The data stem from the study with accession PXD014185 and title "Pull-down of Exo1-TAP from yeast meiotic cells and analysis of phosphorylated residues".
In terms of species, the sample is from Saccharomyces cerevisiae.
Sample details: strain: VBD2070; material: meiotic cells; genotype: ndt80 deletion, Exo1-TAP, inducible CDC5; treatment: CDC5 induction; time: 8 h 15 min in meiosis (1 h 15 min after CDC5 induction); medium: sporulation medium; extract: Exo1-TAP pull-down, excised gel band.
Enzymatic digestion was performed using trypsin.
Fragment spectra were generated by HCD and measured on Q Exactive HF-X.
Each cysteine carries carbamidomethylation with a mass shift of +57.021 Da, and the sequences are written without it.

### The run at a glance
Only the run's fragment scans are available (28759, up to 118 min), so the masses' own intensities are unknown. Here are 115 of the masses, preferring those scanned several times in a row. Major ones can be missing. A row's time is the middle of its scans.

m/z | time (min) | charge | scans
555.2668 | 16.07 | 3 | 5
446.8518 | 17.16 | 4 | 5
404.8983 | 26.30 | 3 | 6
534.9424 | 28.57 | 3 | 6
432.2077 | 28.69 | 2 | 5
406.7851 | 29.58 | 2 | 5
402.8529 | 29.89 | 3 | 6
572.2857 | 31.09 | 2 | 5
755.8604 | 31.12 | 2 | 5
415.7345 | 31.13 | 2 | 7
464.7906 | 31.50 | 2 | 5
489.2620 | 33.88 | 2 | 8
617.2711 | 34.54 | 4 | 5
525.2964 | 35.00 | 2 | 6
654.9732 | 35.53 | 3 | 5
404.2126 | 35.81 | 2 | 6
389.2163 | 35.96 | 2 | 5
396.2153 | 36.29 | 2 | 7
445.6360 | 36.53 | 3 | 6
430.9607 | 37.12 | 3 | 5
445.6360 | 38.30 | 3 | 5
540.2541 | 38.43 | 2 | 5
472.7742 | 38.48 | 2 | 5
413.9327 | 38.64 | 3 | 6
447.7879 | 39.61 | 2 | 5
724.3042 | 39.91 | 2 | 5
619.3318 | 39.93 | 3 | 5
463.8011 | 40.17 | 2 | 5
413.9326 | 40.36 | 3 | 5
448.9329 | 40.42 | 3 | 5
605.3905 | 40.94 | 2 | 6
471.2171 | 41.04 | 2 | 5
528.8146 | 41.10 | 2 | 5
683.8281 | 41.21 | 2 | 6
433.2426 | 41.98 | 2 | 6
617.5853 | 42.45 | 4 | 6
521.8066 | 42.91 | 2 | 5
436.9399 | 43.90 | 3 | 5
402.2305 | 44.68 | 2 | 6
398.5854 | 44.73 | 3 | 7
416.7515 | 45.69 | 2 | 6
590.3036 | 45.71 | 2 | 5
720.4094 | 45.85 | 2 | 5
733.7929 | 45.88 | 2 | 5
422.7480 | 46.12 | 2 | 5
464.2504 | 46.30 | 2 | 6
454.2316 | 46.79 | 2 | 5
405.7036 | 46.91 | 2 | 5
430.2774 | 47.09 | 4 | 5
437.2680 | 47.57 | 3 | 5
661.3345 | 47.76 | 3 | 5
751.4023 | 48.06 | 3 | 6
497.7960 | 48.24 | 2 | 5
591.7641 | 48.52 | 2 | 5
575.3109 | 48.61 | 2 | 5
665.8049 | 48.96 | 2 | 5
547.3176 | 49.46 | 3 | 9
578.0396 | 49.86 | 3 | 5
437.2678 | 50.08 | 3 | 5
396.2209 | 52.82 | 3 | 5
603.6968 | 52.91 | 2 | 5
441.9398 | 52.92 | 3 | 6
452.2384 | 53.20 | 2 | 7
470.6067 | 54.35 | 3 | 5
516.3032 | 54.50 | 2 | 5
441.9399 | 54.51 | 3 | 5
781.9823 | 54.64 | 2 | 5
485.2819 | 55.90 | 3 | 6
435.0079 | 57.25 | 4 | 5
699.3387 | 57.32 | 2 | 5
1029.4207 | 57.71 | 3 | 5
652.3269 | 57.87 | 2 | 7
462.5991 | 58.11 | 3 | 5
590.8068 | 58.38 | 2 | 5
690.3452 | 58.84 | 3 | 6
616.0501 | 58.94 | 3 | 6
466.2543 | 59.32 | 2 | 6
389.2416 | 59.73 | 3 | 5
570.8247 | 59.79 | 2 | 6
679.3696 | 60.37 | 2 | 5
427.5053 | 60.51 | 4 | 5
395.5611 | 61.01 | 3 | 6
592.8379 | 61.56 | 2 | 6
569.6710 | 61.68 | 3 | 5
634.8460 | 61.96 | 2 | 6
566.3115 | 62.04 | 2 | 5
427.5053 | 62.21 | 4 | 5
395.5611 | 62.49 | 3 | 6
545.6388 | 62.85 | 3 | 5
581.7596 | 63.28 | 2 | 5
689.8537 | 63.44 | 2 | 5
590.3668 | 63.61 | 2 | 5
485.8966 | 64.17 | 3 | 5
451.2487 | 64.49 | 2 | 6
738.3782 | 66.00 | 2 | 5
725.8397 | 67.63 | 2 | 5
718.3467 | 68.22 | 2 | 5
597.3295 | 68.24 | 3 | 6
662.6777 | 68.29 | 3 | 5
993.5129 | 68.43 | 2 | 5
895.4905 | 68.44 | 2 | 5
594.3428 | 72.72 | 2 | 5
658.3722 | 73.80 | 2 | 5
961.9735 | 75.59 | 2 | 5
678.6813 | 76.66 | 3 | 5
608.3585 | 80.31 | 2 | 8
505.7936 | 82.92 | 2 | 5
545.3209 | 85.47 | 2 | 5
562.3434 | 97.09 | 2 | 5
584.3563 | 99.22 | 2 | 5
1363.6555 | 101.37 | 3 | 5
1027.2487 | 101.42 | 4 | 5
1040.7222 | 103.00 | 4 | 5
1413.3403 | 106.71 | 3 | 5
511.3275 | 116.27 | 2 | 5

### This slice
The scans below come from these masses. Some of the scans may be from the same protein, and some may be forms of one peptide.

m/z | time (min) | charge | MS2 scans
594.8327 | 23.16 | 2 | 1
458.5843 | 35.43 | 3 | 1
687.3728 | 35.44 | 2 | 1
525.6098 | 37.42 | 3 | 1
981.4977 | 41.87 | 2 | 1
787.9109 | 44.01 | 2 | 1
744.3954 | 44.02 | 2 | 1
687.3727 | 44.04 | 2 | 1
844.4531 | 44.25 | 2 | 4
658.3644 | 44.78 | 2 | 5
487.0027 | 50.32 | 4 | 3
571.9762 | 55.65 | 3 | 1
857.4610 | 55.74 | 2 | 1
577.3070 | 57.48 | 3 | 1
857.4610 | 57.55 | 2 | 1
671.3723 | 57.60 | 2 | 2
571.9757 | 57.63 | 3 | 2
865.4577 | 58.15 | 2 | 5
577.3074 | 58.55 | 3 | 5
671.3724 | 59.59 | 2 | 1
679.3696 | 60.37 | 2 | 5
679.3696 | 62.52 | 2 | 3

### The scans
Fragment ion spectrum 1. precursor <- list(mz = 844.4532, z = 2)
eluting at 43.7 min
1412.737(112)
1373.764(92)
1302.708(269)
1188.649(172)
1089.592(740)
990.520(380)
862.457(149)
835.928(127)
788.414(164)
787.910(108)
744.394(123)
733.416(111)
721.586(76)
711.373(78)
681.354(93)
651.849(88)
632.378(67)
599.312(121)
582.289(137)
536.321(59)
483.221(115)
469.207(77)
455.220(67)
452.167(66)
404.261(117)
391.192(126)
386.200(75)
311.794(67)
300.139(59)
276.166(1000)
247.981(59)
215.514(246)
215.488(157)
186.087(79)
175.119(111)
Identified fragments:
276.166  y2
1089.592  y9
990.520  y8
1302.708  y11
1188.649  y10
788.414  y14++ 13C
862.457  y7
582.289  b6-NH3
835.928  precursor-NH3++
391.192  y3
744.394  y13++
599.312  b6
483.221  b5-NH3
1412.737  b13
733.416  y6
175.119  y1
787.910  y14++
681.354  b7-NH3
1373.764  y12
651.849  y11++
186.087  int. NA
386.200  b4
632.378  y5
Peptide call: LSNANVVQETLKDTR
Posterior probability: 0.99

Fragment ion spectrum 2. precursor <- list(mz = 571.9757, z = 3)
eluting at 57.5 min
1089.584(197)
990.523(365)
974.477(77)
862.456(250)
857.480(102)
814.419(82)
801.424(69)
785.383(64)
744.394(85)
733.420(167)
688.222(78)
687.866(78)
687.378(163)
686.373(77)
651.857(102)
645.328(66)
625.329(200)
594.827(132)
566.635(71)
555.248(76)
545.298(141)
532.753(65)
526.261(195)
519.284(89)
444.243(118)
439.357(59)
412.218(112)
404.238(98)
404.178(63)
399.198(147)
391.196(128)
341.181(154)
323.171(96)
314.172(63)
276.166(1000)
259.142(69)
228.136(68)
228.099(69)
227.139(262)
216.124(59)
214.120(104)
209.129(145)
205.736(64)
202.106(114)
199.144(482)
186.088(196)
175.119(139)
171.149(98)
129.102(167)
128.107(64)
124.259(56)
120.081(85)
Compared with scan 1, the neutral mass is about 26.01 Da heavier. Shared peaks include scan 1's y2, y3, y6, y7, y8, y9, y11++ and y13++. Moved by the same mass: that scan's b4 to 412.218, b6 to 625.329.
Identified fragments:
276.166  y2
199.144  a2
990.523  y8
227.139  b2
862.456  y7
625.329  b6
1089.584  y9
186.088  int. NA
526.261  b5
733.420  y6
687.378  y12++
341.181  b3
399.198  int. NANV
209.129  b2-H2O
545.298  y9++
175.119  y1
594.827  y10++
391.196  y3
412.218  b4
214.120  int. NV
651.857  y11++
323.171  b3-H2O
519.284  y4
744.394  y13++
259.142  y2-NH3
228.136  int. VQ
Peptide call: (+26.02)-LSNANVVQETLKDTR
Posterior probability: 0.90

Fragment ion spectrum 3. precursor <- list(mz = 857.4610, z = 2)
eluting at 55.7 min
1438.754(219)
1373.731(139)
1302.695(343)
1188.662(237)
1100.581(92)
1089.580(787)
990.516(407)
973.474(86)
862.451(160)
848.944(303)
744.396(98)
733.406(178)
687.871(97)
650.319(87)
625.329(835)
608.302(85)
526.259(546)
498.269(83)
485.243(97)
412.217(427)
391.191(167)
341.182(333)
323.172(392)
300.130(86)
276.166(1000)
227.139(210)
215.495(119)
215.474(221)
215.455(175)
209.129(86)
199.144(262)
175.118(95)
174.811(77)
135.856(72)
The same neutral mass as scan 2, at another charge, but 2 min earlier. The peaks in common include scan 2's y1, y2, y3, y6, y7, y8, y9 and y13++.
Identified fragments:
276.166  y2
625.329  b6
1089.580  y9
526.259  b5
412.217  b4
990.516  y8
323.172  b3-H2O
1302.695  y11
341.182  b3
848.944  precursor-NH3++
199.144  a2
1188.662  y10
1438.754  b13
227.139  b2
733.406  y6
391.191  y3
862.451  y7
1373.731  y12
744.396  y13++
175.118  y1
209.129  b2-H2O
300.130  int. NAN
608.302  b6-NH3
498.269  a5
Peptide call: (+26.02)-LSNANVVQETLKDTR
Posterior probability: 0.90

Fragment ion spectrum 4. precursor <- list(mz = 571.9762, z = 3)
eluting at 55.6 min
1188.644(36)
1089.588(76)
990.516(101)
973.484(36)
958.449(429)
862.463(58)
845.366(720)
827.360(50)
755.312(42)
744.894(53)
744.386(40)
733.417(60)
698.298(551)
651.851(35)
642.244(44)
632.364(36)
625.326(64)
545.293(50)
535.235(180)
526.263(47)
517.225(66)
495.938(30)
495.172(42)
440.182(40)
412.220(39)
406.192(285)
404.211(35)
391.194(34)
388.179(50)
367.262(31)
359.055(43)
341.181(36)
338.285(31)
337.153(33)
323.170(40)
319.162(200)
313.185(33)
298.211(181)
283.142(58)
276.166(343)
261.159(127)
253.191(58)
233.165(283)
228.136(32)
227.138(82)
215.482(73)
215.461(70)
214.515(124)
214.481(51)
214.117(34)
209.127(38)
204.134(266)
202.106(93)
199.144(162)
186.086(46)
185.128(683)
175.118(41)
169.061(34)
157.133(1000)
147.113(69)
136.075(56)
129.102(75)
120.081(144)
The same neutral mass as scan 3, at another charge and at about the same time. Recurring here: scan 3's y2, y3, y6, y7, y8, y9, y10 and y13++.
Identified fragments:
276.166  y2
199.144  a2
990.516  y8
227.138  b2
1089.588  y9
625.326  b6
733.417  y6
862.463  y7
744.894  y13++ 13C
545.293  y9++
526.263  b5
175.118  y1
323.170  b3-H2O
744.386  y13++
412.220  b4
209.127  b2-H2O
341.181  b3
632.364  y5
1188.644  y10
973.484  y8-NH3
651.851  y11++
391.194  y3
313.185  a3
Peptide call: (+26.02)-LSNANVVQETLKDTR
Posterior probability: 0.85
Other candidates: anything else (0.15)

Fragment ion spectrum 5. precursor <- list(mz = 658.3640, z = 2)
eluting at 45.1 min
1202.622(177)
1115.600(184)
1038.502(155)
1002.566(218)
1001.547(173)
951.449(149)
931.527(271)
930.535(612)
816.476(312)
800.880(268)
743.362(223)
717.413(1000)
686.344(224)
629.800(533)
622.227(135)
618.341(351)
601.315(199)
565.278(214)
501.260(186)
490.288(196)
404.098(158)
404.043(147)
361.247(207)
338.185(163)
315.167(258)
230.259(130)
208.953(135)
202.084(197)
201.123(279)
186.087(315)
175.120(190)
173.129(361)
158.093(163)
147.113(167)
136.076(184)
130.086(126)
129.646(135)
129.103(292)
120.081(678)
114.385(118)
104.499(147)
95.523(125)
Against scan 1, this peptide measures about 372.18 Da lighter. Shifted by that mass: that scan's y6 to 361.247 (y3 here), y7 to 490.288 (y4 here), y8 to 618.341 (y5 here), y9 to 717.413 (y6 here), y10 to 816.476 (y7 here).
Identified fragments:
717.413  y6
930.535  y8
173.129  a2
618.341  y5
186.087  int. NA
816.476  y7
129.103  y1-H2O
201.123  b2
315.167  b3
361.247  y3
601.315  y5-NH3
202.084  int. SN
490.288  y4
1115.600  y10
1202.622  y11
1001.547  y9
147.113  y1
158.093  int. NA-CO
1038.502  b10-H2O
130.086  y1-NH3
Peptide call: LSNANVVQETLK
Posterior probability: 0.99

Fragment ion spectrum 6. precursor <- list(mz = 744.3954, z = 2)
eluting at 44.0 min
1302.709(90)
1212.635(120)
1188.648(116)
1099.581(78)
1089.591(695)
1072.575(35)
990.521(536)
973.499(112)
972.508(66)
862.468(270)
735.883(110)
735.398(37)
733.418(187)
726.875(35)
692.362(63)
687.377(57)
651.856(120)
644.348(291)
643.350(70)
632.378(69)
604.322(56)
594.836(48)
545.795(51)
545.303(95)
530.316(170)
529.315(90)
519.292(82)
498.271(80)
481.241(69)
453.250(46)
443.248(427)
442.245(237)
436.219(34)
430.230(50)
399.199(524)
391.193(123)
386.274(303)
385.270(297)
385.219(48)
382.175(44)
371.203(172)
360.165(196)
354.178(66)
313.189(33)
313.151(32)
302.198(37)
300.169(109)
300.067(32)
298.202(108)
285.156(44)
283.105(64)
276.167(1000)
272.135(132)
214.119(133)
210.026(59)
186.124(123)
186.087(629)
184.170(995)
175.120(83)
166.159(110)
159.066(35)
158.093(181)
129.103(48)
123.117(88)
Against scan 1, this peptide measures about 200.12 Da lighter. Recurring here: scan 1's y5, y6, y7, y8, y9, y10, y11 and y11++. Moved by the same mass: that scan's b4 to 186.087 (b2 here), b6 to 399.199 (b4 here), b13 to 1212.635 (b11 here).
Identified fragments:
276.167  y2
1089.591  y9
186.087  b2
990.521  y8
399.199  b4
862.468  y7
733.418  y6
158.093  a2
371.203  a4
214.119  int. NV
272.135  a3
186.124  int. NV-CO
391.193  y3
1212.635  b11
651.856  y11++
1188.648  y10
973.499  y8-NH3
735.883  precursor-NH3++
545.303  y9++
1302.709  y11
175.120  y1
519.292  y4
498.271  b5
643.350  y11-NH3++
481.241  b5-NH3
632.378  y5
972.508  y8-H2O
283.105  b3-NH3
687.377  y12++
594.836  y10++
285.156  int. ANV
382.175  b4-NH3
735.398  precursor-H2O++
1072.575  y9-NH3
313.189  int. NVV
Peptide call: NANVVQETLKDTR
Posterior probability: 0.99

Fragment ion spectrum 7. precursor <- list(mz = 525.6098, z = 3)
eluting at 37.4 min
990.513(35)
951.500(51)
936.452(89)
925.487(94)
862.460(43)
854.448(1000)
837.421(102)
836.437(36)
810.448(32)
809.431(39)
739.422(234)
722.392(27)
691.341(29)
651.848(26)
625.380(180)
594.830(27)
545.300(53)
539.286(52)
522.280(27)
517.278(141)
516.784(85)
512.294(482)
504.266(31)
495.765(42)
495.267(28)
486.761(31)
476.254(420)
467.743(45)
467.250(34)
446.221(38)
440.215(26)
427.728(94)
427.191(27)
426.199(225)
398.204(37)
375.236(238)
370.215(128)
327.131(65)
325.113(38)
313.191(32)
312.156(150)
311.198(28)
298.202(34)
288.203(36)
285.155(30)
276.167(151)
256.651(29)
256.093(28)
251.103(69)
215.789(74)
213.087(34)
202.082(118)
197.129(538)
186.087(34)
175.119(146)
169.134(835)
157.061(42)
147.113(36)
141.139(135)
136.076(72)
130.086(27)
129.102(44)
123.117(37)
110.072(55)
Compared with scan 6, this peptide measures about 87.03 Da heavier. The peaks in common include that scan's y1, y2, y7, y8, y9++, y10++ and y11++.
Identified fragments:
276.167  y2
175.119  y1
202.082  b2
545.300  y9++
862.460  y7
495.765  y8++
990.513  y8
486.761  y8-H2O++
256.093  b3-NH3
594.830  y10++
651.848  y11++
Peptide call: SNANVVQETLKDTR
Posterior probability: 0.90

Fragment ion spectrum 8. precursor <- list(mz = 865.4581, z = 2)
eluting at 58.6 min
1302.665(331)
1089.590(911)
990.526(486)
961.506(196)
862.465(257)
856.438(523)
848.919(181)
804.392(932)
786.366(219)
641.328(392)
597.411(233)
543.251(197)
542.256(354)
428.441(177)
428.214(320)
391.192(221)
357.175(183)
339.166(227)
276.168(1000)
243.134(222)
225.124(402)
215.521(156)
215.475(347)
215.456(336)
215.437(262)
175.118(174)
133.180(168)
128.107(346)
Compared with scan 1, the neutral mass is about 42.01 Da heavier. The peaks in common include scan 1's y1, y2, y3, y7, y8 and y9. Shifted by that mass: that scan's b4 to 428.214, b6 to 641.328.
Identified fragments:
276.168  y2
1089.590  y9
856.438  precursor-H2O++
990.526  y8
225.124  b2-H2O
641.328  b6
542.256  b5
128.107  a1
428.214  b4
862.465  y7
339.166  b3-H2O
243.134  b2
391.192  y3
357.175  b3
175.118  y1
Peptide call: (+42.01)-LSNANVVQETLKDTR
Posterior probability: 0.90

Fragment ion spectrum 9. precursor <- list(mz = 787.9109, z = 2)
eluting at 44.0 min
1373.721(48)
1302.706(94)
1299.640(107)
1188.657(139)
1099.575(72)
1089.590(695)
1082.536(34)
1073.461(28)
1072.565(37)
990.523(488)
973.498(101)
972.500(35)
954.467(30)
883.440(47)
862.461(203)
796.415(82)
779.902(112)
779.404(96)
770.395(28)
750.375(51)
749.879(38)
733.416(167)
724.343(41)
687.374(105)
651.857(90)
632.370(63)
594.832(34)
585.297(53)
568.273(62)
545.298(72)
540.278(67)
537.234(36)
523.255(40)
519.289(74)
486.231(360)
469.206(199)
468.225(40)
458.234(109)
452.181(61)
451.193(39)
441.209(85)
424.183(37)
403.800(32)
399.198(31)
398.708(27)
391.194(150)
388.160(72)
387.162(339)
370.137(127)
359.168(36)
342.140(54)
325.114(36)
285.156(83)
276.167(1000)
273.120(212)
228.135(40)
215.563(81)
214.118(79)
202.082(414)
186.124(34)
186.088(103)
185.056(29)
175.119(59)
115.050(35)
Same neutral mass as scan 7, in a different charge state, but 7 min later. The peaks in common include that scan's b2, y1, y2, y7, y8, y9++, y10++ and y11++.
Identified fragments:
276.167  y2
1089.590  y9
990.523  y8
202.082  b2
486.231  b5
387.162  b4
273.120  b3
862.461  y7
469.206  b5-NH3
733.416  y6
391.194  y3
1188.657  y10
370.137  b4-NH3
779.902  precursor-NH3++ 13C
458.234  a5
1299.640  b12
687.374  y12++
186.088  int. NA
973.498  y8-NH3
779.404  precursor-NH3++
1302.706  y11
651.857  y11++
285.156  int. ANV
214.118  int. NV
519.289  y4
545.298  y9++
632.370  y5
568.273  b6-NH3
175.119  y1
585.297  b6
228.135  int. VQ
468.225  b5-H2O
1072.565  y9-NH3
359.168  a4
972.500  y8-H2O
186.124  int. NV-CO
594.832  y10++
399.198  int. NANV
185.056  b2-NH3
Peptide call: SNANVVQETLKDTR
Posterior probability: 0.99

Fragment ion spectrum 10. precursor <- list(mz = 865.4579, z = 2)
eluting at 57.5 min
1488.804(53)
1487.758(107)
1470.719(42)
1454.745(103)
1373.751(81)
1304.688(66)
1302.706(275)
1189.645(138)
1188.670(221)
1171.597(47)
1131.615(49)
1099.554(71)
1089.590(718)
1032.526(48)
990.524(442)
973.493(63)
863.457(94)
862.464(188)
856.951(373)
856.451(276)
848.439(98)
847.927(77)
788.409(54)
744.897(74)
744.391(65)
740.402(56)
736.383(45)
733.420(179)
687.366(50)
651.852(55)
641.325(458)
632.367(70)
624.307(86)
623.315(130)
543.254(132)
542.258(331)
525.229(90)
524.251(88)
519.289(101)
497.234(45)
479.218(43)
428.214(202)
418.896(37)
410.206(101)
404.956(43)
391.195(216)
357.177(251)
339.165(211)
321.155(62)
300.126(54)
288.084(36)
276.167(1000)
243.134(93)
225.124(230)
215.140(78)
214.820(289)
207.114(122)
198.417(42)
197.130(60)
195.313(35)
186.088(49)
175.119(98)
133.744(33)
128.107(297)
Identified fragments:
276.167  y2
1089.590  y9
641.325  b6
990.524  y8
856.951  precursor-NH3++
542.258  b5
128.107  a1
856.451  precursor-H2O++
1302.706  y11
357.177  b3
225.124  b2-H2O
1188.670  y10
391.195  y3
339.165  b3-H2O
428.214  b4
862.464  y7
733.420  y6
623.315  b6-H2O
1454.745  b13
410.206  b4-H2O
519.289  y4
175.119  y1
243.134  b2
525.229  b5-NH3
524.251  b5-H2O
624.307  b6-NH3
1373.751  y12
215.140  a2
744.897  y13++ 13C
632.367  y5
744.391  y13++
973.493  y8-NH3
740.402  b7
651.852  y11++
687.366  y12++
186.088  int. NA
Peptide call: (+42.01)-LSNANVVQETLKDTR
Posterior probability: 0.40
Other candidates: anything else (0.60)

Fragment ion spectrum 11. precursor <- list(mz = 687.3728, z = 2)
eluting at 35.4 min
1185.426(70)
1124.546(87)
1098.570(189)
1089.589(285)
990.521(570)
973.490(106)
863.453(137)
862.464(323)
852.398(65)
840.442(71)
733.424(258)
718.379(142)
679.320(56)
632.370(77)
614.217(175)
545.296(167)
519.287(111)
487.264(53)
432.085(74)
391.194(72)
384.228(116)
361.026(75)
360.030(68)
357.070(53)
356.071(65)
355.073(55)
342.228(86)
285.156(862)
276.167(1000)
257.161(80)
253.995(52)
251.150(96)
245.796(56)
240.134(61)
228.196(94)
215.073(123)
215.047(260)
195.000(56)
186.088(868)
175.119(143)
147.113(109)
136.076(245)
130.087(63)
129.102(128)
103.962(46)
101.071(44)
Compared with scan 6, this peptide measures about 114.05 Da lighter. Shared peaks include scan 6's y3, y4, y5, y6, y7, y8, y9 and y9++. Moved by the same mass: scan 6's b4 to 285.156 (b3 here), b5 to 384.228 (b4 here), b11 to 1098.570 (b10 here).
Identified fragments:
276.167  y2
186.088  b2
285.156  b3
990.521  y8
862.464  y7
1089.589  y9
733.424  y6
1098.570  b10
545.296  y9++
175.119  y1
384.228  b4
519.287  y4
973.490  y8-NH3
257.161  a3
632.370  y5
391.194  y3
101.071  immonium Q
Peptide call: ANVVQETLKDTR
Posterior probability: 0.99

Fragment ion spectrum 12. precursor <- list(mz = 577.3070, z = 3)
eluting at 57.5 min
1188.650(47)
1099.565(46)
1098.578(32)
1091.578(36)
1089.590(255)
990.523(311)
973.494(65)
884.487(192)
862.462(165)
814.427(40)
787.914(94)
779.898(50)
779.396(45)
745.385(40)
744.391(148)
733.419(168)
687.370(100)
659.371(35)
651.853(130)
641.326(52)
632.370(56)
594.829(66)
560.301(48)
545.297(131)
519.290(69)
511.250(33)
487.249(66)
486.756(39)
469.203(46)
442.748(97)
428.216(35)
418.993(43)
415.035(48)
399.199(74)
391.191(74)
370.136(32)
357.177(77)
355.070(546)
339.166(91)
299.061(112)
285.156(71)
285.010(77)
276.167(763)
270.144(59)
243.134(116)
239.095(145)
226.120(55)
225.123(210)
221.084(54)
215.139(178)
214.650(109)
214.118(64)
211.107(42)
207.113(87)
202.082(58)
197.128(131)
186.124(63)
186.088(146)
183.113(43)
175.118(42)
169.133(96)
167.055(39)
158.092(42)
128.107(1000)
Same neutral mass as scan 8, in a different charge state. Shared peaks include that scan's b4, b6, y1, y2, y3, y7, y8 and y9.
Identified fragments:
128.107  a1
276.167  y2
990.523  y8
1089.590  y9
225.123  b2-H2O
215.139  a2
733.419  y6
862.462  y7
744.391  y13++
186.088  int. NA
545.297  y9++
651.853  y11++
243.134  b2
687.370  y12++
787.914  y14++
339.166  b3-H2O
357.177  b3
391.191  y3
399.199  int. NANV
285.156  int. ANV
519.290  y4
594.829  y10++
487.249  y8-NH3++
973.494  y8-NH3
214.118  int. NV
186.124  int. NV-CO
202.082  int. SN
632.370  y5
641.326  b6
779.898  y14-NH3++ 13C
1188.650  y10
779.396  y14-NH3++
175.118  y1
158.092  y1-NH3
486.756  y8-H2O++
428.216  b4
Peptide call: (+42.01)-LSNANVVQETLKDTR
Posterior probability: 0.85
Other candidates: anything else (0.15)

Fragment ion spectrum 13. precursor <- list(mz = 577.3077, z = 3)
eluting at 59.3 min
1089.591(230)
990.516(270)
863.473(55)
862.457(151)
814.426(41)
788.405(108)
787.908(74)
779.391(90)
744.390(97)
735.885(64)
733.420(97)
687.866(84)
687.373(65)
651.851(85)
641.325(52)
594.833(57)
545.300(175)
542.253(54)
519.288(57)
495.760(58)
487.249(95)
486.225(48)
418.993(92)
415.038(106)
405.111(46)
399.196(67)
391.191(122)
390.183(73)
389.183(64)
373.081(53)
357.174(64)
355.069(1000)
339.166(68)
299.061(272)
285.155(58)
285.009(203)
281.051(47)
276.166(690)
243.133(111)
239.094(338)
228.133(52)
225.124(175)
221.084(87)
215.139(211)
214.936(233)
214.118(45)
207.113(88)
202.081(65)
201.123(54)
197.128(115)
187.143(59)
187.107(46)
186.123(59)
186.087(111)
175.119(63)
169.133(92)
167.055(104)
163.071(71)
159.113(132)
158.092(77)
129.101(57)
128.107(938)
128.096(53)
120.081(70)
Same neutral mass as scan 8, at another charge. Recurring here: scan 8's b5, b6, y1, y2, y3, y7, y8 and y9.
Identified fragments:
128.107  a1
276.166  y2
990.516  y8
1089.591  y9
215.139  a2
545.300  y9++
225.124  b2-H2O
862.457  y7
391.191  y3
243.133  b2
186.087  int. NA
788.405  y14++ 13C
733.420  y6
744.390  y13++
487.249  y8-NH3++
779.391  y14-NH3++
651.851  y11++
158.092  y1-NH3
787.908  y14++
339.166  b3-H2O
399.196  int. NANV
202.081  int. SN
687.373  y12++
357.174  b3
735.885  y13-NH3++
175.119  y1
186.123  int. NV-CO
495.760  y8++
285.155  int. ANV
519.288  y4
594.833  y10++
542.253  b5
228.133  int. VQ
641.325  b6
214.118  int. NV
Peptide call: (+42.01)-LSNANVVQETLKDTR
Posterior probability: 0.90

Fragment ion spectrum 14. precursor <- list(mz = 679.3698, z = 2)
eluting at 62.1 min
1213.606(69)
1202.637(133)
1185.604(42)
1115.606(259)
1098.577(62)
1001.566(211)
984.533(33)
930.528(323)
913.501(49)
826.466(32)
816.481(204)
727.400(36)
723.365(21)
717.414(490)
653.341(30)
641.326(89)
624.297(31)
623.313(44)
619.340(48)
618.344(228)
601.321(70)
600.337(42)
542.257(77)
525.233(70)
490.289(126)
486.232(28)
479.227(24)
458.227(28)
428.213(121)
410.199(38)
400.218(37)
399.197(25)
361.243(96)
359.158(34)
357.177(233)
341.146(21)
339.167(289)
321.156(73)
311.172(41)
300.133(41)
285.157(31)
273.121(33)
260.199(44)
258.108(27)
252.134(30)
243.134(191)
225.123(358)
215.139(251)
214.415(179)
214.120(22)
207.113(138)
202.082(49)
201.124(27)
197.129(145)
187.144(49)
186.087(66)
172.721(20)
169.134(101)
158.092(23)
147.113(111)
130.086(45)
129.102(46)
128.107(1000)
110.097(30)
Compared with scan 5, this peptide measures about 42.01 Da heavier. Recurring here: scan 5's y4, y5, y6, y7, y8, y9, y10 and y11. Moved by the same mass: scan 5's b2 to 243.134, b3 to 357.177.
Identified fragments:
128.107  a1
717.414  y6
225.123  b2-H2O
930.528  y8
339.167  b3-H2O
1115.606  y10
215.139  a2
357.177  b3
618.344  y5
1001.566  y9
816.481  y7
243.134  b2
1202.637  y11
490.289  y4
428.213  b4
147.113  y1
361.243  y3
641.326  b6
542.257  b5
601.321  y5-NH3
525.233  b5-NH3
186.087  int. NA
1098.577  y10-NH3
202.082  int. SN
913.501  y8-NH3
129.102  y1-H2O
130.086  y1-NH3
623.313  b6-H2O
260.199  y2
600.337  y5-H2O
1185.604  y11-NH3
410.199  b4-H2O
400.218  a4
359.158  int. QET
273.121  int. SNA
984.533  y9-NH3
285.157  int. ANV
624.297  b6-NH3
458.227  int. VQET
258.108  int. QE
399.197  int. NANV
158.092  int. NA-CO
214.120  int. NV
723.365  b7-NH3
341.146  int. QET-H2O
Peptide call: (+42.01)-LSNANVVQETLK
Posterior probability: 0.75
Other candidates: anything else (0.25)

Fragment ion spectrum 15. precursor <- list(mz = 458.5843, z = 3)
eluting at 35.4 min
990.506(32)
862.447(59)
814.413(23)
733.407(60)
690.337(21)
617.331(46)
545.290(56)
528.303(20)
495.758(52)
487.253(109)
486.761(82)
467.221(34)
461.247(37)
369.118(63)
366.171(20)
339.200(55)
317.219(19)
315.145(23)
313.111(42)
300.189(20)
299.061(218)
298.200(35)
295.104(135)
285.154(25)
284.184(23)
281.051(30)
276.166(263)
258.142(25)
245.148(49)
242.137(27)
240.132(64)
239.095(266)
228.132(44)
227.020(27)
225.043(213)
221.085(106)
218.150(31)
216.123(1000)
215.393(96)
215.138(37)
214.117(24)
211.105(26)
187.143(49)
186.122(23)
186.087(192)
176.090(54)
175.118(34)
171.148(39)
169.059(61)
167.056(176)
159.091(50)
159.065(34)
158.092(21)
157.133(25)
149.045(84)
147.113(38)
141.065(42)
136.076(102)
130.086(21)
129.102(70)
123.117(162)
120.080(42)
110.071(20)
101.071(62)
The same neutral mass as scan 11, in a different charge state and at about the same time. The peaks in common include that scan's b2, b3, y1, y2, y6, y7, y8 and y9++.
Identified fragments:
276.166  y2
186.087  b2
487.253  y8-NH3++
486.761  y8-H2O++
101.071  immonium Q
169.059  b2-NH3
733.407  y6
862.447  y7
545.290  y9++
495.758  y8++
175.118  y1
990.506  y8
285.154  b3
158.092  a2
Peptide call: ANVVQETLKDTR
Posterior probability: 0.99

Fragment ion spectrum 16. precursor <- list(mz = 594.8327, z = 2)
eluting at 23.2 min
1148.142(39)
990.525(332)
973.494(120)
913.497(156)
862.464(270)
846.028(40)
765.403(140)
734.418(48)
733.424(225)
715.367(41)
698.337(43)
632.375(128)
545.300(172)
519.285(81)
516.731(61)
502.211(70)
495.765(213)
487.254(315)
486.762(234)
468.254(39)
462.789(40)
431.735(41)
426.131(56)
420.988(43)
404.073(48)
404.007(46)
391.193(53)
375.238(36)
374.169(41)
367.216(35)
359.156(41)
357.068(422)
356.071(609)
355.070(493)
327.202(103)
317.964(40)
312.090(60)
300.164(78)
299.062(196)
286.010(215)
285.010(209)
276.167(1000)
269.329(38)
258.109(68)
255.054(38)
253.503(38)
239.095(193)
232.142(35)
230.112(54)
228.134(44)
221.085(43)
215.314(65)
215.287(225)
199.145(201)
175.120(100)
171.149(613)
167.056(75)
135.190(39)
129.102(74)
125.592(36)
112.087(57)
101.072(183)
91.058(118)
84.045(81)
Compared with scan 11, the neutral mass is about 185.08 Da lighter. Recurring here: that scan's y2, y3, y4, y5, y6, y7, y8 and y9++. Moved by the same mass: that scan's b4 to 199.145 (b2 here), b10 to 913.497 (b8 here).
Identified fragments:
276.167  y2
171.149  a2
990.525  y8
487.254  y8-NH3++
862.464  y7
486.762  y8-H2O++
733.424  y6
495.765  y8++
199.145  b2
101.072  immonium Q
545.300  y9++
913.497  b8
632.375  y5
973.494  y8-NH3
327.202  b3
175.120  y1
84.045  immonium E-H2O
519.285  y4
258.109  int. QE
112.087  immonium R-NH3
230.112  int. QE-CO
391.193  y3
228.134  int. VQ
431.735  y7++
359.156  int. QET
374.169  y3-NH3
367.216  y6++
Peptide call: VVQETLKDTR
Posterior probability: 0.99

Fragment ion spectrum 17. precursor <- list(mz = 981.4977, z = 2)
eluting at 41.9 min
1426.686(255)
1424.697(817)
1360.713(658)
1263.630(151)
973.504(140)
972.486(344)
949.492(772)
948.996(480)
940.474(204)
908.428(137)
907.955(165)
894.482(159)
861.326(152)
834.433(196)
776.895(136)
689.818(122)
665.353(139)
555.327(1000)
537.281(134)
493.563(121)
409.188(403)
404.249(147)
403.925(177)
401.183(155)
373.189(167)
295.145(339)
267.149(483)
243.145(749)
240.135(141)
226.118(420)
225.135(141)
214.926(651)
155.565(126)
Identified fragments:
1424.697  y12
949.492  precursor-CH4SO++ 13C
1360.713  y12-CH4SO
267.149  a2
948.996  precursor-CH4SO++
409.188  b3
972.486  precursor-NH3++
295.145  b2
834.433  b14-H2O++
907.955  b15++
404.249  y3
665.353  y5
776.895  y13++
537.281  b4
Peptide call: FFNKPSM(+15.99)TVVENFKEK picked at isotope +1
Posterior probability: 0.85
Other candidates: anything else (0.15)

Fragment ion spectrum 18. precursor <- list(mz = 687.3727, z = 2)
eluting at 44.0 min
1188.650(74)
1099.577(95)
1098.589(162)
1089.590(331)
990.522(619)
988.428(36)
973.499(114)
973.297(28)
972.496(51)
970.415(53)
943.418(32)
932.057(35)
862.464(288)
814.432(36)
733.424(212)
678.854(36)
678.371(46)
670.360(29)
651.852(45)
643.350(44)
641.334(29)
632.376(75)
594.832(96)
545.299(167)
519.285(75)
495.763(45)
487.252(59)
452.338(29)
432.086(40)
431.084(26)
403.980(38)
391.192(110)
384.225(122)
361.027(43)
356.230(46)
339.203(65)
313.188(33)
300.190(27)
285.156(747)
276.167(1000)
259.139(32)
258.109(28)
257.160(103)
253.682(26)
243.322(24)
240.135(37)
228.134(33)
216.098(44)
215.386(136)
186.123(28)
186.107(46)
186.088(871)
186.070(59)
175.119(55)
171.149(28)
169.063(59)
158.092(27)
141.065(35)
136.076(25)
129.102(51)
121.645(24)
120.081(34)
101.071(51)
Same precursor as scan 11, but 9 min later. Recurring here: that scan's y3, y4, y5, y6, y7, y8, y9 and y9++.
Identified fragments:
276.167  y2
186.088  b2
285.156  b3
990.522  y8
1089.590  y9
862.464  y7
733.424  y6
545.299  y9++
1098.589  b10
384.225  b4
973.499  y8-NH3
391.192  y3
257.160  a3
594.832  y10++
632.376  y5
519.285  y4
1188.650  y10
169.063  b2-NH3
487.252  y8-NH3++
175.119  y1
101.071  immonium Q
972.496  y8-H2O
678.371  precursor-H2O++
356.230  a4
651.852  y11++
495.763  y8++
643.350  y11-NH3++
678.854  precursor-NH3++
228.134  int. VQ
313.188  int. NVV
259.139  y2-NH3
641.334  b6
258.109  int. QE
158.092  a2
Peptide call: ANVVQETLKDTR
Posterior probability: 0.99

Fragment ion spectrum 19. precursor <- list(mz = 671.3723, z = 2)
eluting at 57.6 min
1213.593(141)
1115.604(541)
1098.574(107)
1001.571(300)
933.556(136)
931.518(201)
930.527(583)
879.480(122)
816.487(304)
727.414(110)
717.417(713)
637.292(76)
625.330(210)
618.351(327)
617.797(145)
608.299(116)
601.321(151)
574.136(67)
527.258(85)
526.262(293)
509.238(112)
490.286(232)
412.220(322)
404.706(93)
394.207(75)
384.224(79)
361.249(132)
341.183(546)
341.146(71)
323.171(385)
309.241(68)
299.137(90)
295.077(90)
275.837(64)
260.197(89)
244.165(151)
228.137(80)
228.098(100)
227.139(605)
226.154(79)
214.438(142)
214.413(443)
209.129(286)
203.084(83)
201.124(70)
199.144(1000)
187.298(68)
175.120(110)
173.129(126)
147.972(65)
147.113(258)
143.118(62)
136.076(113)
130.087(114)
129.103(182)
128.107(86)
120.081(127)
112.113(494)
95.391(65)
Compared with scan 5, this peptide measures about 26.02 Da heavier. Recurring here: scan 5's y1, y3, y4, y5, y6, y7, y8 and y10. Shifted by that mass: that scan's b2 to 227.139, b3 to 341.183.
Identified fragments:
199.144  a2
717.417  y6
227.139  b2
930.527  y8
341.183  b3
1115.604  y10
112.113  a1
323.171  b3-H2O
618.351  y5
412.220  b4
816.487  y7
1001.571  y9
526.262  b5
209.129  b2-H2O
147.113  y1
490.286  y4
625.330  b6
129.103  y1-H2O
601.321  y5-NH3
361.249  y3
608.299  b6-NH3
130.087  y1-NH3
509.238  b5-NH3
1098.574  y10-NH3
260.197  y2
384.224  a4
394.207  b4-H2O
Peptide call: (+26.02)-LSNANVVQETLK
Posterior probability: 0.80
Other candidates: anything else (0.20)

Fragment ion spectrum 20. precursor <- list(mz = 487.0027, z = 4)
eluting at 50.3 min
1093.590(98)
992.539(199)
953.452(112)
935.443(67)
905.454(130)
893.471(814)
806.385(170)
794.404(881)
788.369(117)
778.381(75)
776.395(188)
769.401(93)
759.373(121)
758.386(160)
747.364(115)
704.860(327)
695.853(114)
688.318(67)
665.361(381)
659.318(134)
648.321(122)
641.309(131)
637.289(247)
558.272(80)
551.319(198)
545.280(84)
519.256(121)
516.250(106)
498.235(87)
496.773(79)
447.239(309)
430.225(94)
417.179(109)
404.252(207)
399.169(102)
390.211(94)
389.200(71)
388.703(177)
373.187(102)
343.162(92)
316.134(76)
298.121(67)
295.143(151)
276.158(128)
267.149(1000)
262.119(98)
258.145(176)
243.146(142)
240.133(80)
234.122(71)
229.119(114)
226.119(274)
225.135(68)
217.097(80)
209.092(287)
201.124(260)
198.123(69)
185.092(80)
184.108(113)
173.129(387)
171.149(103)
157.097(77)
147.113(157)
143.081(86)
Identified fragments:
267.149  a2
794.404  y6
893.471  y7
173.129  int. TV-CO
665.361  y5
704.860  y12++
447.239  y7++
201.124  int. TV
404.252  y3
992.539  y8
551.319  y4
776.395  y6-H2O
388.703  y6-H2O++
258.145  y2-H2O
147.113  y1
295.143  b2
243.146  int. NK
276.158  y2
519.256  int. ENFK
229.119  int. VE
695.853  y12-H2O++
953.452  b8
417.179  int. PSMT
516.250  int. PSMTV
262.119  int. FN
1093.590  y9
390.211  int. FNK
343.162  int. VEN
185.092  int. PS
496.773  y8++
157.097  int. PS-CO
316.134  int. PSM
234.122  int. FN-CO
935.443  b8-H2O
298.121  int. PSM-H2O
Peptide call: FFNKPSMTVVENFKEK
Posterior probability: 0.99

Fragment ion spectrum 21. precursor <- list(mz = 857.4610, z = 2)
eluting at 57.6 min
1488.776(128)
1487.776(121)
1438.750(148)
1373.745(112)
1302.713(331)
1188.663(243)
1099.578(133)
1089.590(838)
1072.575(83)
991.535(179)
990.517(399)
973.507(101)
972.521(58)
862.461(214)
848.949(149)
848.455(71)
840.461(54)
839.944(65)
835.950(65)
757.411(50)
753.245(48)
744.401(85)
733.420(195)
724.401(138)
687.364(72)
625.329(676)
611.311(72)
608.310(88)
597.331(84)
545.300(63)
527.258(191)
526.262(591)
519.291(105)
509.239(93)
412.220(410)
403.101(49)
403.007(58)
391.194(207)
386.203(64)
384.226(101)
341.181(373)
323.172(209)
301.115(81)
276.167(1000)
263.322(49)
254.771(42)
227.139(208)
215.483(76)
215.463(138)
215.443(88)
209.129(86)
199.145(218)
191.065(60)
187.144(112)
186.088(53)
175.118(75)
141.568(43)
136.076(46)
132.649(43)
The same precursor as scan 3, but 2 min later. The peaks in common include scan 3's y6, y7, y8, y9, y10, y11, y12 and y13++.
Identified fragments:
276.167  y2
1089.590  y9
625.329  b6
526.262  b5
412.220  b4
990.517  y8
341.181  b3
1302.713  y11
1188.663  y10
199.145  a2
862.461  y7
323.172  b3-H2O
227.139  b2
391.194  y3
733.420  y6
848.949  precursor-NH3++
1438.750  b13
724.401  b7
1488.776  y13 13C
1487.776  y13
1373.745  y12
519.291  y4
973.507  y8-NH3
384.226  a4
509.239  b5-NH3
608.310  b6-NH3
209.129  b2-H2O
744.401  y13++
1072.575  y9-NH3
175.118  y1
687.364  y12++
848.455  precursor-H2O++
545.300  y9++
972.521  y8-H2O
186.088  int. NA
Peptide call: (+26.02)-LSNANVVQETLKDTR
Posterior probability: 0.85
Other candidates: anything else (0.15)

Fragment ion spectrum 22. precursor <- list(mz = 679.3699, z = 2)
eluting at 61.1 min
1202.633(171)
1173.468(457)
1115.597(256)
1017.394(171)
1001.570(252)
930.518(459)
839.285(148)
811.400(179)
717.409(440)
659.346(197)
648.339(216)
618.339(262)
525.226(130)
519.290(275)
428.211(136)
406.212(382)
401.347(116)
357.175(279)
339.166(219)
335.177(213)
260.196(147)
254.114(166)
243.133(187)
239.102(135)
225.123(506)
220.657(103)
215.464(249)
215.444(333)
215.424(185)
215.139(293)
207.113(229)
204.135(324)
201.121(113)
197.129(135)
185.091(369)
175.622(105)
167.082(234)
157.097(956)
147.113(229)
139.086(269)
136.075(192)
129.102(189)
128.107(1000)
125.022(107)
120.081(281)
Compared with scan 5, this peptide measures about 42.01 Da heavier. Recurring here: that scan's y1, y5, y6, y8, y9, y10 and y11. Shifted by that mass: that scan's b2 to 243.133, b3 to 357.175.
Identified fragments:
128.107  a1
225.123  b2-H2O
930.518  y8
717.409  y6
215.139  a2
357.175  b3
618.339  y5
1115.597  y10
1001.570  y9
147.113  y1
339.166  b3-H2O
129.102  y1-H2O
243.133  b2
1202.633  y11
260.196  y2
428.211  b4
525.226  b5-NH3
Peptide call: (+42.01)-LSNANVVQETLK
Posterior probability: 0.85
Other candidates: anything else (0.15)

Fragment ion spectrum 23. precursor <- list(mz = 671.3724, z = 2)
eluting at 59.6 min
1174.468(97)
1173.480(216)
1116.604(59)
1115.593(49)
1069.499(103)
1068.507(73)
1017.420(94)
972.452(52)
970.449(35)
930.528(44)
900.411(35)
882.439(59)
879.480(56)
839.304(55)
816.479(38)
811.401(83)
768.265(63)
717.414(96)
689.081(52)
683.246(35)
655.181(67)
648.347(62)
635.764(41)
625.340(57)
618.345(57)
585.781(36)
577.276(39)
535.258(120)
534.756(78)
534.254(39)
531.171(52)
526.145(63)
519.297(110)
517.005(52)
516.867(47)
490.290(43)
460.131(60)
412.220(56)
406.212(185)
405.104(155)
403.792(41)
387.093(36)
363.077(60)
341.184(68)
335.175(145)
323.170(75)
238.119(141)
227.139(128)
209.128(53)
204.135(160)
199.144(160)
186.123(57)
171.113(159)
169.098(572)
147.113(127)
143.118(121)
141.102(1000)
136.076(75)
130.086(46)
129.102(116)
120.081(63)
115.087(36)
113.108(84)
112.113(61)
Against scan 5, this peptide measures about 26.02 Da heavier. The peaks in common include scan 5's y1, y4, y5, y6, y7, y8 and y10. Shifted by that mass: scan 5's b2 to 227.139, b3 to 341.184.
Identified fragments:
199.144  a2
227.139  b2
147.113  y1
129.102  y1-H2O
717.414  y6
323.170  b3-H2O
341.184  b3
112.113  a1
1116.604  y10 13C
625.340  b6
618.345  y5
412.220  b4
209.128  b2-H2O
1115.593  y10
130.086  y1-NH3
930.528  y8
490.290  y4
816.479  y7
Peptide call: (+26.02)-LSNANVVQETLK
Posterior probability: 0.85
Other candidates: anything else (0.15)

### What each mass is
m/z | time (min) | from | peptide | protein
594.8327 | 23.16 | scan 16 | VVQETLKDTR | EXO1
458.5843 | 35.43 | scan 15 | ANVVQETLKDTR | EXO1
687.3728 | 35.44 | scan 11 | ANVVQETLKDTR | EXO1
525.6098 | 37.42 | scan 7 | SNANVVQETLKDTR | EXO1
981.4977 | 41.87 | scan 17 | FFNKPSM(+15.99)TVVENFKEK picked at isotope +1 | EXO1
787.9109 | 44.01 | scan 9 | SNANVVQETLKDTR | EXO1
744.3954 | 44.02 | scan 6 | NANVVQETLKDTR | EXO1
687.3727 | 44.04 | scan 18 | ANVVQETLKDTR | EXO1
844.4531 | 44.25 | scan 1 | LSNANVVQETLKDTR | EXO1
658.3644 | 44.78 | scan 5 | LSNANVVQETLK | EXO1
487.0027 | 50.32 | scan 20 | FFNKPSMTVVENFKEK | EXO1
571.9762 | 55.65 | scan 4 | (+26.02)-LSNANVVQETLKDTR | EXO1
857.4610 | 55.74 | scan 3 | (+26.02)-LSNANVVQETLKDTR | EXO1
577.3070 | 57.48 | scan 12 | (+42.01)-LSNANVVQETLKDTR | EXO1
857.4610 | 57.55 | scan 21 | (+26.02)-LSNANVVQETLKDTR | EXO1
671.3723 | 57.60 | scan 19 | (+26.02)-LSNANVVQETLK (uncertain) | EXO1, if the peptide is right
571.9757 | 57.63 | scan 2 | (+26.02)-LSNANVVQETLKDTR | EXO1
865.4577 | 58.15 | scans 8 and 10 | (+42.01)-LSNANVVQETLKDTR | EXO1
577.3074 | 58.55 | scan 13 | (+42.01)-LSNANVVQETLKDTR | EXO1
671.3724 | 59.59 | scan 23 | (+26.02)-LSNANVVQETLK | EXO1
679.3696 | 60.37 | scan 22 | (+42.01)-LSNANVVQETLK | EXO1
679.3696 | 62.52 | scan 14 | (+42.01)-LSNANVVQETLK (uncertain) | EXO1, if the peptide is right

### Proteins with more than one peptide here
- Scans 1, 2, 3, 4, 5, 6, 7, 8, 9, 11, 12, 13, 15, 16, 17, 18, 20, 21, 22 and 23: 7 peptides of Exodeoxyribonuclease 1 (EXO1, P39875). These scans cover residues 430-444 and 447-462 of its 702 residues. Scans 10, 14 and 19 may belong here too.